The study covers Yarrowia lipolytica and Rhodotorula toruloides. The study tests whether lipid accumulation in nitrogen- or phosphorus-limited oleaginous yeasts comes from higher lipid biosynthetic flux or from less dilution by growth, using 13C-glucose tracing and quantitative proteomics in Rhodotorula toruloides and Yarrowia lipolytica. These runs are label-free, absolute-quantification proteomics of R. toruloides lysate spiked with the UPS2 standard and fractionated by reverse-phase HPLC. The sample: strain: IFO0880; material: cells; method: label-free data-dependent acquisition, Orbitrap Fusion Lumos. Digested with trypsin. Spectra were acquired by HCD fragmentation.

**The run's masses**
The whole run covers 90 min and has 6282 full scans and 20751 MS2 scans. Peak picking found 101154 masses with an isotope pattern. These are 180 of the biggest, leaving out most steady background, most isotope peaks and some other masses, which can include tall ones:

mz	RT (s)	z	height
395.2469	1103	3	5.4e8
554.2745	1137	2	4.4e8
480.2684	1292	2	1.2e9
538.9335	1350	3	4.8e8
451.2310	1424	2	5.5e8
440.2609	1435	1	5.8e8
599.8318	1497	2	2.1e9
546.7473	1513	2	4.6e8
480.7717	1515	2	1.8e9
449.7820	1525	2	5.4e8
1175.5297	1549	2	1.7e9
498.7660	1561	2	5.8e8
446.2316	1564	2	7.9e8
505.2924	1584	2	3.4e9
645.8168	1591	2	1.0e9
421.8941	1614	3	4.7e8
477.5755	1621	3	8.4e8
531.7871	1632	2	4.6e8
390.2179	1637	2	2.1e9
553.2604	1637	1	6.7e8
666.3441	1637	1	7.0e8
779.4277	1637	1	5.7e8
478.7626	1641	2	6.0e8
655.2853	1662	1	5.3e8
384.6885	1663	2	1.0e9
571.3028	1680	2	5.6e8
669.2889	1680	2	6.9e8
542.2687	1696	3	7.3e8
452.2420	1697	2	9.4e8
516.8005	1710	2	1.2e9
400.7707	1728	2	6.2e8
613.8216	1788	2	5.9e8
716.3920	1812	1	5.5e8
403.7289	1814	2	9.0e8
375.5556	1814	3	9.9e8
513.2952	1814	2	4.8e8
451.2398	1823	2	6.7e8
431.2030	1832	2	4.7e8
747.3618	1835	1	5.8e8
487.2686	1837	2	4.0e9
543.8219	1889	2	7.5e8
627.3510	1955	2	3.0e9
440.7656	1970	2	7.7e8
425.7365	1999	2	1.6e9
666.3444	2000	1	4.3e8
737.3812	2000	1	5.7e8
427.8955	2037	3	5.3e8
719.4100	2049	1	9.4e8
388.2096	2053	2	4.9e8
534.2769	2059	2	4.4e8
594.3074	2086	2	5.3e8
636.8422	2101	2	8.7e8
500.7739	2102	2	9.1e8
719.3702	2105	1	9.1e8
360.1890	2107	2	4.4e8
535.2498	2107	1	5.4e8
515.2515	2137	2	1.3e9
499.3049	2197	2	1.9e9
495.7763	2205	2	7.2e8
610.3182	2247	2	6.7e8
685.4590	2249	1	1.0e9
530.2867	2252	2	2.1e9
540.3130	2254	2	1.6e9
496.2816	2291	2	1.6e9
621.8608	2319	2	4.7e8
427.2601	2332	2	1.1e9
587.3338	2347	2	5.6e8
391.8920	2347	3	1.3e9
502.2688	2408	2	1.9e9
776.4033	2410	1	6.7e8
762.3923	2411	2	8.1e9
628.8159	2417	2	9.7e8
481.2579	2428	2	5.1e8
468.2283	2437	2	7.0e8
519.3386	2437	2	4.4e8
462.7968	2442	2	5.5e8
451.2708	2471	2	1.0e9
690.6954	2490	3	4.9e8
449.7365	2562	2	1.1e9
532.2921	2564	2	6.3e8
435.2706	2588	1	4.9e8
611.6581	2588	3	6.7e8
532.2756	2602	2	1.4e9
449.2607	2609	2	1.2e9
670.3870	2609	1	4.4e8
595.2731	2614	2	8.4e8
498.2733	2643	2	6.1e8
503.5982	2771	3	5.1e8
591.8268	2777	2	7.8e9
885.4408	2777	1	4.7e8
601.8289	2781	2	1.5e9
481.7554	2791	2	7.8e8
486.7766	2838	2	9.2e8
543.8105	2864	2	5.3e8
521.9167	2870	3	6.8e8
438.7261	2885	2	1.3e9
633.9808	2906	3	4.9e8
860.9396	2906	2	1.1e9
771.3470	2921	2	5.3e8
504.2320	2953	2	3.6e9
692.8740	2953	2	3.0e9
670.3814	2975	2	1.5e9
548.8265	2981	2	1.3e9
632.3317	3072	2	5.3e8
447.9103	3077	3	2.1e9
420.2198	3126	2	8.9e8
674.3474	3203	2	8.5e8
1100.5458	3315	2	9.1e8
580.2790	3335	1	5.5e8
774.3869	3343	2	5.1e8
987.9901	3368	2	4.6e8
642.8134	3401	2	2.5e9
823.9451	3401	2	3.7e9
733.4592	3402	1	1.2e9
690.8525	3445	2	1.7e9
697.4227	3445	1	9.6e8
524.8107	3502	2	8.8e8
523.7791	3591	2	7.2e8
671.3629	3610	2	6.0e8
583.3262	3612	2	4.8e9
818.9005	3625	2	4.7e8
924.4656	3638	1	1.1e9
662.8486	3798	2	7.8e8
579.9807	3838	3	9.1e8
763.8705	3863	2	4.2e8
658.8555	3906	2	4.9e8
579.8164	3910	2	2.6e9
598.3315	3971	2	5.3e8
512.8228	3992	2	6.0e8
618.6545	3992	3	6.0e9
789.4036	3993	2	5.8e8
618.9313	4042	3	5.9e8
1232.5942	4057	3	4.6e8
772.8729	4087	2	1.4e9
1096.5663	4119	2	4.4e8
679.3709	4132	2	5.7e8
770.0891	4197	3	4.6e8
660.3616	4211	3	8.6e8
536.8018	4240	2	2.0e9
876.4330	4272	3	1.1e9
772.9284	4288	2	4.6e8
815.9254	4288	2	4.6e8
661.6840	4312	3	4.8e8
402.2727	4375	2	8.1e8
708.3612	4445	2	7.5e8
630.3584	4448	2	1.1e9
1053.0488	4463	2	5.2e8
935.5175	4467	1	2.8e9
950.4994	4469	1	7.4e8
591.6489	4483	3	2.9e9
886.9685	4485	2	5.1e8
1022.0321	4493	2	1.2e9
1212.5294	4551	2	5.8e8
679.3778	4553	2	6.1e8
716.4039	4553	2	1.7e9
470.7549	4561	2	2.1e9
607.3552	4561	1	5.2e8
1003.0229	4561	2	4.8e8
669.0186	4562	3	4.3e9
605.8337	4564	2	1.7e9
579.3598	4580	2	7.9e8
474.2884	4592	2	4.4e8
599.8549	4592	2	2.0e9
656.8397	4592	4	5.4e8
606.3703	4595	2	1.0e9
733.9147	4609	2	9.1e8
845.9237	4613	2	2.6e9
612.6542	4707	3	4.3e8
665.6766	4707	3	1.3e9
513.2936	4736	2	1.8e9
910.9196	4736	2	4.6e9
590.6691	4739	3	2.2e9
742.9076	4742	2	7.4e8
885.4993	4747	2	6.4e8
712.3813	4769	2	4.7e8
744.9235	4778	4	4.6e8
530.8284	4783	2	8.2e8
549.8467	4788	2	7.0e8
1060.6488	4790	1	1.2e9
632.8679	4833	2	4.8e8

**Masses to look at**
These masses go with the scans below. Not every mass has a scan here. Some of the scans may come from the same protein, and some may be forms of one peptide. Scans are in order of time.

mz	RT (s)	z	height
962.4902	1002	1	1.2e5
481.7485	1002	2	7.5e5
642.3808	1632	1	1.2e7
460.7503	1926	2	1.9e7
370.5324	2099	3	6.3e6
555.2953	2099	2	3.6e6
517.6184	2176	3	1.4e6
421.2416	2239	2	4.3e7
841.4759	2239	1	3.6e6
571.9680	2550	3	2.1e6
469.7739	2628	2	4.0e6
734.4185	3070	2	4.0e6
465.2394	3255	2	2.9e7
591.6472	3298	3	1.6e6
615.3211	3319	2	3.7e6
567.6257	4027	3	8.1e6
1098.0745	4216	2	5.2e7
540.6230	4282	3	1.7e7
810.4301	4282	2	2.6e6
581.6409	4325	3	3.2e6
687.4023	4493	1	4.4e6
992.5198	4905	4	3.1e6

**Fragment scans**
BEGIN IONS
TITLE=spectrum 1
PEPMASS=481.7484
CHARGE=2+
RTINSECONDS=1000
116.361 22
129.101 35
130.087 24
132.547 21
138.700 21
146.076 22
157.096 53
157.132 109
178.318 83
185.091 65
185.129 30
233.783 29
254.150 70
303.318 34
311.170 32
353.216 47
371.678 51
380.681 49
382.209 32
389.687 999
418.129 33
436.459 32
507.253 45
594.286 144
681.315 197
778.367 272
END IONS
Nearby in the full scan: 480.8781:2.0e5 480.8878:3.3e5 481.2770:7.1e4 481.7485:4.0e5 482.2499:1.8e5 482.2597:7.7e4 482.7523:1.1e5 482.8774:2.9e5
ID: ALPSSSSASR, 0.85 / none of these, 0.15
Protein: CWC16 protein (AAT19DRAFT_11428, A0A2S9ZWQ9)
Fragment assignments: 507.253 y5, 594.286 y6, 681.315 y7, 778.367 y8, 389.687 y8 2+, 185.129 b2, 380.681 y8-H2O 2+, 157.132 a2, 157.096 internal PS-CO, 185.091 internal PS

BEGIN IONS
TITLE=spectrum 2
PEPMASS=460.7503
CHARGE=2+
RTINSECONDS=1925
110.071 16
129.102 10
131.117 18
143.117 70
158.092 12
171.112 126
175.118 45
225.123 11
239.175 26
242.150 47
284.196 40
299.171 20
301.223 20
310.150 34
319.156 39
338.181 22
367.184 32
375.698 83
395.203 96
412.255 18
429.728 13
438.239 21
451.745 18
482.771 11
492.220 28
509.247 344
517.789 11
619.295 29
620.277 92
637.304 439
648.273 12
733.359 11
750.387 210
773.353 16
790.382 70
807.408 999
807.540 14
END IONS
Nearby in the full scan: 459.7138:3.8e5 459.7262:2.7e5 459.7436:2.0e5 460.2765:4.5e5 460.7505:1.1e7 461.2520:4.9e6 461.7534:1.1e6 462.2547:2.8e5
ID: IGLQNGYR, 0.99
Protein: BY PROTMAP: gi|472584787|gb|EMS22362.1| aldo/keto reductase [Rhodosporidium toruloides NP11] gi|647401078|emb|CDR47047.1| RHTO0S13e05160g1_1 [Rhodosporidium toruloides] (FGENESH: predicted gene_18.99, A0A0K3CS68)
Fragment assignments: 175.118 y1, 338.181 y2, 395.203 y3, 509.247 y4, 637.304 y5, 319.156 y5 2+, 750.387 y6, 375.698 y6 2+, 807.408 y7, 171.112 b2, 284.196 b3, 412.255 b4, 158.092 y1-NH3, 492.220 y4-NH3, 620.277 y5-NH3, 733.359 y6-NH3, 367.184 y6-NH3 2+, 790.382 y7-NH3, 143.117 a2, 451.745 p-H2O 2+, 242.150 internal LQ, 299.171 internal GLQ

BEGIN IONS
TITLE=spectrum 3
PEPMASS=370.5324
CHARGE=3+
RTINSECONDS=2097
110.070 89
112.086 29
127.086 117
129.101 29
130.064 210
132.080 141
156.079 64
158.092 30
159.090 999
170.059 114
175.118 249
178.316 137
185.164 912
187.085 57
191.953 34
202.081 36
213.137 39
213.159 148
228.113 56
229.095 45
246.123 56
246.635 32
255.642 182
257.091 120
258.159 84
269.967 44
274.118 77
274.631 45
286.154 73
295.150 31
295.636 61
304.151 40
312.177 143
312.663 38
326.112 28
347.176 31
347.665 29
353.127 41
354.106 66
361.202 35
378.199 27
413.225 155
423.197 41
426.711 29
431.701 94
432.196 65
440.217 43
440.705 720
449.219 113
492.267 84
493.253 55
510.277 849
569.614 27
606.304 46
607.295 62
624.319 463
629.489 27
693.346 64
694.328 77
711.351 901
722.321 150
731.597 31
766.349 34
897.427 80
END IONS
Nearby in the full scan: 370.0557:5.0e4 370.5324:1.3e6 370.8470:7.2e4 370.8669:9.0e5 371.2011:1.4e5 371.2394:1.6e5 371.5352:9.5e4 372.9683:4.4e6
ID: LVWSNPTHR, 0.99
Protein: RING-type E3 ubiquitin transferase (FGENESH: predicted gene_14.171, A0A0K3CQK8)
Fragment assignments: 175.118 y1, 312.177 y2, 413.225 y3, 510.277 y4, 255.642 y4 2+, 624.319 y5, 312.663 y5 2+, 711.351 y6, 897.427 y7, 449.219 y7 2+, 213.159 b2, 158.092 y1-NH3, 295.150 y2-NH3, 492.267 y4-H2O, 493.253 y4-NH3, 246.635 y4-H2O 2+, 606.304 y5-H2O, 607.295 y5-NH3, 304.151 y5-NH3 2+, 693.346 y6-H2O, 694.328 y6-NH3, 347.176 y6-H2O 2+, 347.665 y6-NH3 2+, 440.217 y7-H2O 2+, 440.705 y7-NH3 2+, 185.164 a2, 202.081 internal SN, 246.123 internal WS-CO, 258.159 internal VW-CO, 274.118 internal WS, 286.154 internal VW, 110.070 H immonium, 112.086 R-NH3 immonium, 159.090 W immonium

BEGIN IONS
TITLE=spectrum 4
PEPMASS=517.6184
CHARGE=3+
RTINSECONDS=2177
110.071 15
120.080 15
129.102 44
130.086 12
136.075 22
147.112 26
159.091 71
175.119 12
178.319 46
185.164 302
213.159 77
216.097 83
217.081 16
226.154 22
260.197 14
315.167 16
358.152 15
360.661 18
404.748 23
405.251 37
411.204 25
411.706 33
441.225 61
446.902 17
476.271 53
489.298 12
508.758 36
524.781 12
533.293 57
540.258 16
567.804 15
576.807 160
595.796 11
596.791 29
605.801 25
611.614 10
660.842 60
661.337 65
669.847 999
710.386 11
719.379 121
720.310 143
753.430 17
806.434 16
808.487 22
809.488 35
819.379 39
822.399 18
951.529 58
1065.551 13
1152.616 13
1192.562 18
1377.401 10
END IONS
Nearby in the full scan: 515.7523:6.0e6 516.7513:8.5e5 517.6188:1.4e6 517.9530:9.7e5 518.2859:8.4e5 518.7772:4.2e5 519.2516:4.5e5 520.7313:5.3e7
Relative to scan 3, this peptide measures about 441.26 Da heavier. Shared peaks include that scan's b2. Shifted by that mass, divided by the ion's charge: scan 3's y2 to 753.430 (y6 here), y4 to 951.529 (y8 here), y4 2+ to 476.271 (y8 2+ here), y5 2+ to 533.293 (y9 2+ here), y6 to 1152.616 (y10 here).
ID: LVWSNPTHREALK, 0.99
Protein: RING-type E3 ubiquitin transferase (FGENESH: predicted gene_14.171, A0A0K3CQK8)
Fragment assignments: 147.112 y1, 260.197 y2, 753.430 y6, 951.529 y8, 476.271 y8 2+, 533.293 y9 2+, 1152.616 y10, 576.807 y10 2+, 669.847 y11 2+, 446.902 y11 3+, 719.379 y12 2+, 213.159 b2, 129.102 y1-H2O, 130.086 y1-NH3, 524.781 y9-NH3 2+, 567.804 y10-H2O 2+, 660.842 y11-H2O 2+, 661.337 y11-NH3 2+, 710.386 y12-H2O 2+, 185.164 a2, 110.071 H immonium, 159.091 W immonium

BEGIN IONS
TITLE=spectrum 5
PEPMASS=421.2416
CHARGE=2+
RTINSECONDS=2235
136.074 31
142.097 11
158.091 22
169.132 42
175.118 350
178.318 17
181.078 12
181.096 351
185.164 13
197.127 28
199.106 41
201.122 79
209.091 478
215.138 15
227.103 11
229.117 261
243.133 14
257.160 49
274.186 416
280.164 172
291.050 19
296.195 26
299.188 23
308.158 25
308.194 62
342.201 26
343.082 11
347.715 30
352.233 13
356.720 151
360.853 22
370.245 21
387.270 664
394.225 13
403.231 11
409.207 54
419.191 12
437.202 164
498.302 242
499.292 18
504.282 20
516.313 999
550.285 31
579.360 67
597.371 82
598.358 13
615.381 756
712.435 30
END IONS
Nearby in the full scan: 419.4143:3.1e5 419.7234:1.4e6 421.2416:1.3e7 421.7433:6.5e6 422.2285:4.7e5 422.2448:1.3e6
ID: EPVELVR, 0.99
Protein: BY PROTMAP: gi|472587995|gb|EMS25491.1| mitochondrial ribosomal small-subunit protein Mrp51 [Rhodosporidium toruloides NP11] gi|647401502|emb|CDR47792.1| RHTO0S15e01926g1_1 [Rhodosporidium toruloides] (FGENESH: predicted gene_7.453, A0A0K3CHU2)
Fragment assignments: 175.118 y1, 274.186 y2, 387.270 y3, 516.313 y4, 615.381 y5, 308.194 y5 2+, 712.435 y6, 356.720 y6 2+, 227.103 b2, 158.091 y1-NH3, 257.160 y2-NH3, 370.245 y3-NH3, 498.302 y4-H2O, 597.371 y5-H2O, 598.358 y5-NH3, 299.188 y5-H2O 2+, 347.715 y6-H2O 2+, 209.091 b2-H2O, 308.158 b3-H2O, 437.202 b4-H2O, 550.285 b5-H2O, 199.106 a2, 169.132 internal PV-CO, 197.127 internal PV, 201.122 internal VE-CO, 215.138 internal EL-CO, 229.117 internal VE, 243.133 internal EL, 342.201 internal VEL

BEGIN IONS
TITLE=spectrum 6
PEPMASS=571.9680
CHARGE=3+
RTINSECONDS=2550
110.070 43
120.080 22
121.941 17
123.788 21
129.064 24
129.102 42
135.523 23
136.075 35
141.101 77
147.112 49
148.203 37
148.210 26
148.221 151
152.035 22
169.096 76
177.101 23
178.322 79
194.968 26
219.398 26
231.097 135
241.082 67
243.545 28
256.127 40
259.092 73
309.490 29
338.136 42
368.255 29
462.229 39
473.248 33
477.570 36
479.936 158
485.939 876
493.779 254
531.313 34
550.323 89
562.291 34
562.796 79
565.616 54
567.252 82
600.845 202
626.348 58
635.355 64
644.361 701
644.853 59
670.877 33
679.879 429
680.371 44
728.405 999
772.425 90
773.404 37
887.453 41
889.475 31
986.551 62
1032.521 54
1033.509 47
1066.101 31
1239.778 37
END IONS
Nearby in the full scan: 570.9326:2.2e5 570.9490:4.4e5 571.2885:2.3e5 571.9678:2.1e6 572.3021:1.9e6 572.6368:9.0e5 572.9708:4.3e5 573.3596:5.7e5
ID: EEPASTLPVYAQRPR, 0.90
Protein: MICOS complex subunit MIC60 (FGENESH: predicted gene_1.532, A0A0K3CBZ7)
Fragment assignments: 986.551 y8, 493.779 y8 2+, 550.323 y9 2+, 600.845 y10 2+, 644.361 y11 2+, 679.879 y12 2+, 728.405 y13 2+, 485.939 y13 3+, 259.092 b2, 773.404 y6-NH3, 635.355 y11-H2O 2+, 670.877 y12-H2O 2+, 241.082 b2-H2O, 338.136 b3-H2O, 231.097 a2, 141.101 internal PA-CO, 169.096 internal PA, 256.127 internal PAS, 136.075 Y immonium

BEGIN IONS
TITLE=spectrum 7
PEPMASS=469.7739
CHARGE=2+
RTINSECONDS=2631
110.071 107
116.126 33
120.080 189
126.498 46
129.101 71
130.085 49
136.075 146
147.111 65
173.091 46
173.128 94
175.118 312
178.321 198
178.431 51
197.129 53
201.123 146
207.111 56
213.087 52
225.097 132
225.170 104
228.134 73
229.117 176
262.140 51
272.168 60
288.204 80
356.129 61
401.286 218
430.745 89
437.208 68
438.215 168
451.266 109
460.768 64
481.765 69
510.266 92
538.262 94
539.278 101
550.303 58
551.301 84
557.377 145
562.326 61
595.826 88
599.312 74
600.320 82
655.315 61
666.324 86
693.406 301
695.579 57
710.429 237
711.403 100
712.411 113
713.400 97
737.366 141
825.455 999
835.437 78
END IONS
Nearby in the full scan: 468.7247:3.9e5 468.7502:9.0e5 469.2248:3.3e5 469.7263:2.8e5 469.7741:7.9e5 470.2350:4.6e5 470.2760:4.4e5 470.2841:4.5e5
ID: LSAHELLR, 0.60 / none of these, 0.40
Protein: FGENESH: predicted gene_11.47 protein (FGENESH: predicted gene_11.47, A0A0K3CMJ7), if the peptide is right
Fragment assignments: 175.118 y1, 288.204 y2, 401.286 y3, 825.455 y7, 201.123 b2, 538.262 b5, 173.128 a2, 510.266 a5, 460.768 p-H2O 2+, 110.071 H immonium

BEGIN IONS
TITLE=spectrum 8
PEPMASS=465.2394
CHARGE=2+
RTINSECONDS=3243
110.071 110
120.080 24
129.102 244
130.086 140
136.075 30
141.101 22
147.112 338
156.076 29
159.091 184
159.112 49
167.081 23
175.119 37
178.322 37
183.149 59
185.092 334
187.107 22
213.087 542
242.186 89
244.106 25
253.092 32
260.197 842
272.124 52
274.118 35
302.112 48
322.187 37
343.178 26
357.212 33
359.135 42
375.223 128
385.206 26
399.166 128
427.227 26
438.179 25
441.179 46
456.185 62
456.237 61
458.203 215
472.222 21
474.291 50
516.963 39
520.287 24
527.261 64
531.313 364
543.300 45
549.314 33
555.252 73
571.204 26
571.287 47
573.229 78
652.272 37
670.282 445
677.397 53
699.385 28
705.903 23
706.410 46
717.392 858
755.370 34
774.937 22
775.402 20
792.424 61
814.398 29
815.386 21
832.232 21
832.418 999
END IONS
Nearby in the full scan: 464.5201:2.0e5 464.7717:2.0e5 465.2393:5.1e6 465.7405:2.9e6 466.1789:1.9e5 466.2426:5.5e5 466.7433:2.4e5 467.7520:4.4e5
ID: PDWGVDLK, 0.99
Protein: BY PROTMAP: gi|472584787|gb|EMS22362.1| aldo/keto reductase [Rhodosporidium toruloides NP11] gi|647401078|emb|CDR47047.1| RHTO0S13e05160g1_1 [Rhodosporidium toruloides] (FGENESH: predicted gene_18.99, A0A0K3CS68)
Fragment assignments: 147.112 y1, 260.197 y2, 375.223 y3, 474.291 y4, 531.313 y5, 717.392 y6, 832.418 y7, 213.087 b2, 399.166 b3, 456.185 b4, 555.252 b5, 670.282 b6, 129.102 y1-H2O, 130.086 y1-NH3, 242.186 y2-H2O, 357.212 y3-H2O, 699.385 y6-H2O, 815.386 y7-NH3, 438.179 b4-H2O, 652.272 b6-H2O, 185.092 a2, 527.261 a5, 456.237 p-H2O 2+, 244.106 internal WG, 272.124 internal GVD, 274.118 internal DW-CO, 302.112 internal DW, 343.178 internal WGV, 359.135 internal DWG, 385.206 internal GVDL, 458.203 internal DWGV, 159.091 W immonium

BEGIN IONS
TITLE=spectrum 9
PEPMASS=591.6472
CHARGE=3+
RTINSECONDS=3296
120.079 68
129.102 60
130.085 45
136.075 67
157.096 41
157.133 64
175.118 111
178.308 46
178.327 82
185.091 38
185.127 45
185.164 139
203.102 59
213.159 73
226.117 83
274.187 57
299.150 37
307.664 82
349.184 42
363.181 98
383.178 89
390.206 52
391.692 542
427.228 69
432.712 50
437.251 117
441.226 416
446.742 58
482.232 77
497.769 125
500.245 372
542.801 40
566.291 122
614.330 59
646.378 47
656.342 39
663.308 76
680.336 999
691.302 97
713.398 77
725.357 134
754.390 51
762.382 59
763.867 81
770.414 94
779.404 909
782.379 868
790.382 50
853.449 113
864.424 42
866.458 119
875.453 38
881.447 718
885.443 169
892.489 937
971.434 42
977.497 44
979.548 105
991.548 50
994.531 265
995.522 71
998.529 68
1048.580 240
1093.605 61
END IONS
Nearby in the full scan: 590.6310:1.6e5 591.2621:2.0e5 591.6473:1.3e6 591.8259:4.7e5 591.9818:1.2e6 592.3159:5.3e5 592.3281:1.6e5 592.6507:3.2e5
ID: ERVDPQGVLVNEYVR, 0.98
Protein: D-arabinono-1,4-lactone oxidase (AAT19DRAFT_10490, A0A2S9ZYW5)
Fragment assignments: 175.118 y1, 274.187 y2, 437.251 y3, 566.291 y4, 680.336 y5, 779.404 y6, 390.206 y6 2+, 892.489 y7, 991.548 y8, 1048.580 y9, 500.245 b4, 299.150 b5 2+, 725.357 b6, 363.181 b6 2+, 782.379 b7, 391.692 b7 2+, 881.447 b8, 441.226 b8 2+, 994.531 b9, 497.769 b9 2+, 1093.605 b10, 663.308 y5-NH3, 762.382 y6-NH3, 482.232 b4-H2O, 383.178 b7-NH3 2+, 864.424 b8-NH3, 432.712 b8-NH3 2+, 977.497 b9-NH3, 853.449 a8, 129.102 internal GV-CO, 157.096 internal GV, 185.164 internal VL-CO, 213.159 internal VL, 226.117 internal PQ, 136.075 Y immonium

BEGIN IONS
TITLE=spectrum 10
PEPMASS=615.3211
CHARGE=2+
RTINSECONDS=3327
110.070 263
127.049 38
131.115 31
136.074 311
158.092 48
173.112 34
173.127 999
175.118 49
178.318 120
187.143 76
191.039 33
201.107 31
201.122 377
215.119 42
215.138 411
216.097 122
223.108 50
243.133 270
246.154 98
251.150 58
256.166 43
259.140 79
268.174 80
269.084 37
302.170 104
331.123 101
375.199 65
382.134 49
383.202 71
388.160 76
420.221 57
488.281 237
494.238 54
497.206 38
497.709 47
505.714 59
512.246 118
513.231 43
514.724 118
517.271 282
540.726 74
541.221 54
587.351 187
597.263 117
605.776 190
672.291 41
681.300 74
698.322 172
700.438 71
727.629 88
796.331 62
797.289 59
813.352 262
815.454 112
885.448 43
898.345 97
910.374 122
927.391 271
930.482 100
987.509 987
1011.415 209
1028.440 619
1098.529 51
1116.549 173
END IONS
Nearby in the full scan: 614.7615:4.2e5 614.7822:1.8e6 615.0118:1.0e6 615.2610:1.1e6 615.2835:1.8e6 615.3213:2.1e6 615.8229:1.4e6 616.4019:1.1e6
ID: LEGDDLVLEAR, 0.99
Protein: Uncharacterized protein (AAT19DRAFT_11480, A0A2S9ZWX4)
Fragment assignments: 175.118 y1, 246.154 y2, 375.199 y3, 488.281 y4, 587.351 y5, 700.438 y6, 815.454 y7, 930.482 y8, 987.509 y9, 1116.549 y10, 243.133 b2, 158.092 y1-NH3, 1098.529 y10-H2O, 215.138 a2

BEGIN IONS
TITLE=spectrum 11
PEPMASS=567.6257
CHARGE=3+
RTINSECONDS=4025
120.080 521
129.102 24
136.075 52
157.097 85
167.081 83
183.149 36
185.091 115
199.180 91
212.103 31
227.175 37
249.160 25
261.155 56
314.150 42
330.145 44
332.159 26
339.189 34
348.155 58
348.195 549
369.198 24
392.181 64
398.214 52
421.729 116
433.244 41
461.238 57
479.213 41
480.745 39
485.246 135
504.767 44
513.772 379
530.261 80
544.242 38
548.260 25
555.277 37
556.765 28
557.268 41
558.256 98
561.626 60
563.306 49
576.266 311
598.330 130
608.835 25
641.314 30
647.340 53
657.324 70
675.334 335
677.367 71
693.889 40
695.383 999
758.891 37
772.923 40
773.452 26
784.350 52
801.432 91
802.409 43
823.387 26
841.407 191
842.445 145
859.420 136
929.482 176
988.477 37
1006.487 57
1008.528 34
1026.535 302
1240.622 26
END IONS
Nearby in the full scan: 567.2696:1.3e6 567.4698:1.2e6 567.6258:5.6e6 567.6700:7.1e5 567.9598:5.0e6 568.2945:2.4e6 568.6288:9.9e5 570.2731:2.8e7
ID: PSYIDVPSFPLSHGGK, 0.99
Protein: BY PROTMAP: gi|472584787|gb|EMS22362.1| aldo/keto reductase [Rhodosporidium toruloides NP11] gi|647401078|emb|CDR47047.1| RHTO0S13e05160g1_1 [Rhodosporidium toruloides] (FGENESH: predicted gene_18.99, A0A0K3CS68)
Fragment assignments: 261.155 y3, 398.214 y4, 485.246 y5, 598.330 y6, 695.383 y7, 348.195 y7 2+, 842.445 y8, 421.729 y8 2+, 929.482 y9, 1026.535 y10, 513.772 y10 2+, 563.306 y11 2+, 1240.622 y12, 677.367 y13 2+, 758.891 y14 2+, 802.409 y15 2+, 185.091 b2, 348.155 b3, 461.238 b4, 576.266 b5, 675.334 b6, 859.420 b8, 1006.487 b9, 129.102 y1-H2O, 339.189 y7-H2O 2+, 1008.528 y10-H2O, 504.767 y10-H2O 2+, 167.081 b2-H2O, 330.145 b3-H2O, 558.256 b5-H2O, 657.324 b6-H2O, 841.407 b8-H2O, 988.477 b9-H2O, 157.097 a2, 433.244 a4, 647.340 a6, 561.626 p-H2O 3+, 314.150 internal PSF-H2O, 332.159 internal PSF, 392.181 internal YID, 479.213 internal SYID, 120.080 F immonium, 136.075 Y immonium

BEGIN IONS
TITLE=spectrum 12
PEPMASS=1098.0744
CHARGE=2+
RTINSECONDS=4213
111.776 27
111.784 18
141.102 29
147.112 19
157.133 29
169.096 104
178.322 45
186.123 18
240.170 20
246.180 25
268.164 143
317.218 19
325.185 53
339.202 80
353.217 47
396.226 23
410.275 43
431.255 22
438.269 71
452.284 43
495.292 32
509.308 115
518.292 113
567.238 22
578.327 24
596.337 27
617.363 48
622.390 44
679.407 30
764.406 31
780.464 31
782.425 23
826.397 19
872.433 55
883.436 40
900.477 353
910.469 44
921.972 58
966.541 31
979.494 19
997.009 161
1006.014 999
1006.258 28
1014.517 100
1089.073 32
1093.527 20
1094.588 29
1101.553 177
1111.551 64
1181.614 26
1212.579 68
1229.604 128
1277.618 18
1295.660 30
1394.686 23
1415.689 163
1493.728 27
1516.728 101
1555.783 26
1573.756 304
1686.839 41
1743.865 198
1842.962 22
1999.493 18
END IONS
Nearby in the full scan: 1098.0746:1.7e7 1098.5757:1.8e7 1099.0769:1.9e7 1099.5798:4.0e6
ID: AIPAVGLGTWQSNPGEVSNAVK, 0.99
Protein: BY PROTMAP: gi|472584787|gb|EMS22362.1| aldo/keto reductase [Rhodosporidium toruloides NP11] gi|647401078|emb|CDR47047.1| RHTO0S13e05160g1_1 [Rhodosporidium toruloides] (FGENESH: predicted gene_18.99, A0A0K3CS68)
Fragment assignments: 147.112 y1, 246.180 y2, 317.218 y3, 431.255 y4, 518.292 y5, 617.363 y6, 900.477 y9, 1014.517 y10, 1101.553 y11, 1229.604 y12, 1415.689 y13, 1516.728 y14, 1573.756 y15, 1686.839 y16, 1743.865 y17, 872.433 y17 2+, 921.972 y18 2+, 1006.014 y20 2+, 353.217 b4, 452.284 b5, 509.308 b6, 622.390 b7, 679.407 b8, 780.464 b9, 966.541 b10, 1094.588 b11, 1181.614 b12, 1295.660 b13, 1212.579 y12-NH3, 997.009 y20-H2O 2+, 157.133 a2, 1089.073 p-H2O 2+, 141.102 internal PA-CO, 169.096 internal PA, 268.164 internal PAV, 325.185 internal PAVG, 438.269 internal PAVGL, 495.292 internal PAVGLG

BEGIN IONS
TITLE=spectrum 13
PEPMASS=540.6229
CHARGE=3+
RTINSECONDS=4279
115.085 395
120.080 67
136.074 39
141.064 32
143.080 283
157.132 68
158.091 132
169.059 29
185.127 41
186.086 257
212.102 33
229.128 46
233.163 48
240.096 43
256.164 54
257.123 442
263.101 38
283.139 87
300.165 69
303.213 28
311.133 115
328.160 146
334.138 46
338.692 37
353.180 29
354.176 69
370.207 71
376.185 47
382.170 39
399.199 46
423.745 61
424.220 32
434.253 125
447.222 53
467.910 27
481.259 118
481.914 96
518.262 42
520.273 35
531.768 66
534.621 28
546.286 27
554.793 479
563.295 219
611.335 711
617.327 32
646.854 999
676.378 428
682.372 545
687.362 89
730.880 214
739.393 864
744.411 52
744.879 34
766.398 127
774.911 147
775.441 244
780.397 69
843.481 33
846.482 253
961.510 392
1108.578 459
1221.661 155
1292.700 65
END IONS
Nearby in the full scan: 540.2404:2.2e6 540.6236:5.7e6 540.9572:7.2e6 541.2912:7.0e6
ID: AANAALFDAVIEMRK, 0.99
Protein: Phenazine biosynthesis PhzC/PhzF family protein (FGENESH: predicted gene_5.157, A0A0K3CHR1)
Fragment assignments: 303.213 y2, 434.253 y3, 563.295 y4, 676.378 y5, 338.692 y5 2+, 775.441 y6, 846.482 y7, 423.745 y7 2+, 961.510 y8, 481.259 y8 2+, 1108.578 y9, 554.793 y9 2+, 1221.661 y10, 611.335 y10 2+, 1292.700 y11, 646.854 y11 2+, 682.372 y12 2+, 739.393 y13 2+, 774.911 y14 2+, 143.080 b2, 257.123 b3, 328.160 b4, 399.199 b5, 730.880 y13-NH3 2+, 766.398 y14-NH3 2+, 240.096 b3-NH3, 311.133 b4-NH3, 382.170 b5-NH3, 115.085 a2, 229.128 a3, 300.165 a4, 534.621 p-H2O 3+, 157.132 internal AL-CO, 158.091 internal AN-CO, 185.127 internal AL, 186.086 internal AN, 256.164 internal AAL, 263.101 internal FD, 334.138 internal FDA, 370.207 internal NAAL, 376.185 internal LFD, 447.222 internal ALFD, 120.080 F immonium

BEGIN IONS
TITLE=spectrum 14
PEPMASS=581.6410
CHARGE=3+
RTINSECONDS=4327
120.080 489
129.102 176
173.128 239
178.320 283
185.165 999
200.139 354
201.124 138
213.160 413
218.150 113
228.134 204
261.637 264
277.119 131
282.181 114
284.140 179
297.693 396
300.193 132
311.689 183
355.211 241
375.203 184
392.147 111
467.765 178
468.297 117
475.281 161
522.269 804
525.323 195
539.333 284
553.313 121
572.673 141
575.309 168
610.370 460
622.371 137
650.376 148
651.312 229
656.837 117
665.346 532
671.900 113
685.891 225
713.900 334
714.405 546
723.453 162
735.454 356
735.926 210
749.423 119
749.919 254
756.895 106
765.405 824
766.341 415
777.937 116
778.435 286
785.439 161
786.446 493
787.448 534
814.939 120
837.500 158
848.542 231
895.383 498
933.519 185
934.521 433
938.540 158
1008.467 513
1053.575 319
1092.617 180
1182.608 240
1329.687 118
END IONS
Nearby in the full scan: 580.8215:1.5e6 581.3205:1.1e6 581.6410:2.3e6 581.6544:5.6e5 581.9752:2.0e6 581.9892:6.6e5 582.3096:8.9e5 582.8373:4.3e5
ID: KLPWPILEDEPSYR, 0.99
Protein: D-arabinono-1,4-lactone oxidase (AAT19DRAFT_10490, A0A2S9ZYW5)
Fragment assignments: 522.269 y4, 261.637 y4 2+, 651.312 y5, 766.341 y6, 895.383 y7, 1008.467 y8, 525.323 b4, 622.371 b5, 311.689 b5 2+, 735.454 b6, 848.542 b7, 1092.617 b9

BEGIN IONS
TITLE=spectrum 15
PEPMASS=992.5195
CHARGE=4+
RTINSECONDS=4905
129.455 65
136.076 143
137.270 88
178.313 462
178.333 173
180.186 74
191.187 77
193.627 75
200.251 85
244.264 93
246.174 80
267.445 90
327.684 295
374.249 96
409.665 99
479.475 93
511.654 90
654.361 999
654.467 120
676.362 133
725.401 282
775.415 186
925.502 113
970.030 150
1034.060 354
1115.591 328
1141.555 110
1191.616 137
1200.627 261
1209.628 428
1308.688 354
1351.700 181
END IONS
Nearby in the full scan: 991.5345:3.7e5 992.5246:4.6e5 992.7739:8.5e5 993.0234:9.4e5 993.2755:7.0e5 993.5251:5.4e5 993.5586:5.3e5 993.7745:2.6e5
ID: RDPALAEPM(+15.99)PLVHPTLALQYSTPTPLESSLAPPVEGR, 0.60 / none of these, 0.40
Protein: BY PROTMAP: gi|472587995|gb|EMS25491.1| mitochondrial ribosomal small-subunit protein Mrp51 [Rhodosporidium toruloides NP11] gi|647401502|emb|CDR47792.1| RHTO0S15e01926g1_1 [Rhodosporidium toruloides] (FGENESH: predicted gene_7.453, A0A0K3CHU2), if the peptide is right
Fragment assignments: 654.361 y6, 327.684 y6 2+, 725.401 y7, 925.502 y9, 1351.700 y13, 676.362 y13 2+, 775.415 y15 2+, 970.030 b18 2+, 1034.060 b19 2+, 1115.591 b20 2+, 1209.628 b22 2+, 1308.688 b24 2+, 1200.627 b22-H2O 2+, 136.076 Y immonium

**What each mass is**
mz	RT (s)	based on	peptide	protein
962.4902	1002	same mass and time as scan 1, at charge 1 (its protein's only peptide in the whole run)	ALPSSSSASR	CWC16 protein (A0A2S9ZWQ9) (rests on one peptide)
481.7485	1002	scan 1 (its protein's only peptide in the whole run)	ALPSSSSASR	CWC16 protein (A0A2S9ZWQ9) (rests on one peptide)
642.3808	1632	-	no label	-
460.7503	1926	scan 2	IGLQNGYR	BY PROTMAP: gi|472584787|gb|EMS22362.1| aldo/keto reductase [Rhodosporidium toruloides NP11] gi|647401078|emb|CDR47047.1| RHTO0S13e05160g1_1 [Rhodosporidium toruloides] (A0A0K3CS68)
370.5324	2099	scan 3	LVWSNPTHR	RING-type E3 ubiquitin transferase (A0A0K3CQK8)
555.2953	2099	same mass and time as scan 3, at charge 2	LVWSNPTHR	RING-type E3 ubiquitin transferase (A0A0K3CQK8)
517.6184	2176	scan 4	LVWSNPTHREALK	RING-type E3 ubiquitin transferase (A0A0K3CQK8)
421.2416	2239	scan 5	EPVELVR	BY PROTMAP: gi|472587995|gb|EMS25491.1| mitochondrial ribosomal small-subunit protein Mrp51 [Rhodosporidium toruloides NP11] gi|647401502|emb|CDR47792.1| RHTO0S15e01926g1_1 [Rhodosporidium toruloides] (A0A0K3CHU2)
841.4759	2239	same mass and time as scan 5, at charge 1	EPVELVR	BY PROTMAP: gi|472587995|gb|EMS25491.1| mitochondrial ribosomal small-subunit protein Mrp51 [Rhodosporidium toruloides NP11] gi|647401502|emb|CDR47792.1| RHTO0S15e01926g1_1 [Rhodosporidium toruloides] (A0A0K3CHU2)
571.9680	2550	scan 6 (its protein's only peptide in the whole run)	EEPASTLPVYAQRPR	MICOS complex subunit MIC60 (A0A0K3CBZ7) (rests on one peptide)
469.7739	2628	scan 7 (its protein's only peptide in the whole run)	LSAHELLR (uncertain)	FGENESH: predicted gene_11.47 protein (A0A0K3CMJ7), if the peptide is right (rests on one peptide)
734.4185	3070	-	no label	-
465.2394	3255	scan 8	PDWGVDLK	BY PROTMAP: gi|472584787|gb|EMS22362.1| aldo/keto reductase [Rhodosporidium toruloides NP11] gi|647401078|emb|CDR47047.1| RHTO0S13e05160g1_1 [Rhodosporidium toruloides] (A0A0K3CS68)
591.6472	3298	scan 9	ERVDPQGVLVNEYVR	D-arabinono-1,4-lactone oxidase (A0A2S9ZYW5)
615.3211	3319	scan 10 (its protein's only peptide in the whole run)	LEGDDLVLEAR	Uncharacterized protein (A0A2S9ZWX4) (rests on one peptide)
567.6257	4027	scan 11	PSYIDVPSFPLSHGGK	BY PROTMAP: gi|472584787|gb|EMS22362.1| aldo/keto reductase [Rhodosporidium toruloides NP11] gi|647401078|emb|CDR47047.1| RHTO0S13e05160g1_1 [Rhodosporidium toruloides] (A0A0K3CS68)
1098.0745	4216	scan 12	AIPAVGLGTWQSNPGEVSNAVK	BY PROTMAP: gi|472584787|gb|EMS22362.1| aldo/keto reductase [Rhodosporidium toruloides NP11] gi|647401078|emb|CDR47047.1| RHTO0S13e05160g1_1 [Rhodosporidium toruloides] (A0A0K3CS68)
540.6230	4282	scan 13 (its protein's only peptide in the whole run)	AANAALFDAVIEMRK	Phenazine biosynthesis PhzC/PhzF family protein (A0A0K3CHR1) (rests on one peptide)
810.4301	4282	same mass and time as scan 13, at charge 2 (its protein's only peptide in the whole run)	AANAALFDAVIEMRK	Phenazine biosynthesis PhzC/PhzF family protein (A0A0K3CHR1) (rests on one peptide)
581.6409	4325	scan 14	KLPWPILEDEPSYR	D-arabinono-1,4-lactone oxidase (A0A2S9ZYW5)
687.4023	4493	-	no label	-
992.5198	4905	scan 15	RDPALAEPM(+15.99)PLVHPTLALQYSTPTPLESSLAPPVEGR (uncertain)	BY PROTMAP: gi|472587995|gb|EMS25491.1| mitochondrial ribosomal small-subunit protein Mrp51 [Rhodosporidium toruloides NP11] gi|647401502|emb|CDR47792.1| RHTO0S15e01926g1_1 [Rhodosporidium toruloides] (A0A0K3CHU2), if the peptide is right

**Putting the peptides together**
- Scans 2, 8, 11 and 12: 4 peptides of BY PROTMAP: gi|472584787|gb|EMS22362.1| aldo/keto reductase [Rhodosporidium toruloides NP11] gi|647401078|emb|CDR47047.1| RHTO0S13e05160g1_1 [Rhodosporidium toruloides] (FGENESH: predicted gene_18.99, A0A0K3CS68). These scans cover residues 2-47 and 294-301 of its 305 residues.
- Scans 3 and 4: 2 peptides of RING-type E3 ubiquitin transferase (FGENESH: predicted gene_14.171, A0A0K3CQK8). These scans cover residues 797-809 of its 1112 residues.
- Scans 9 and 14: 2 peptides of D-arabinono-1,4-lactone oxidase (AAT19DRAFT_10490, A0A2S9ZYW5). These scans cover residues 463-476 and 616-630 of its 658 residues.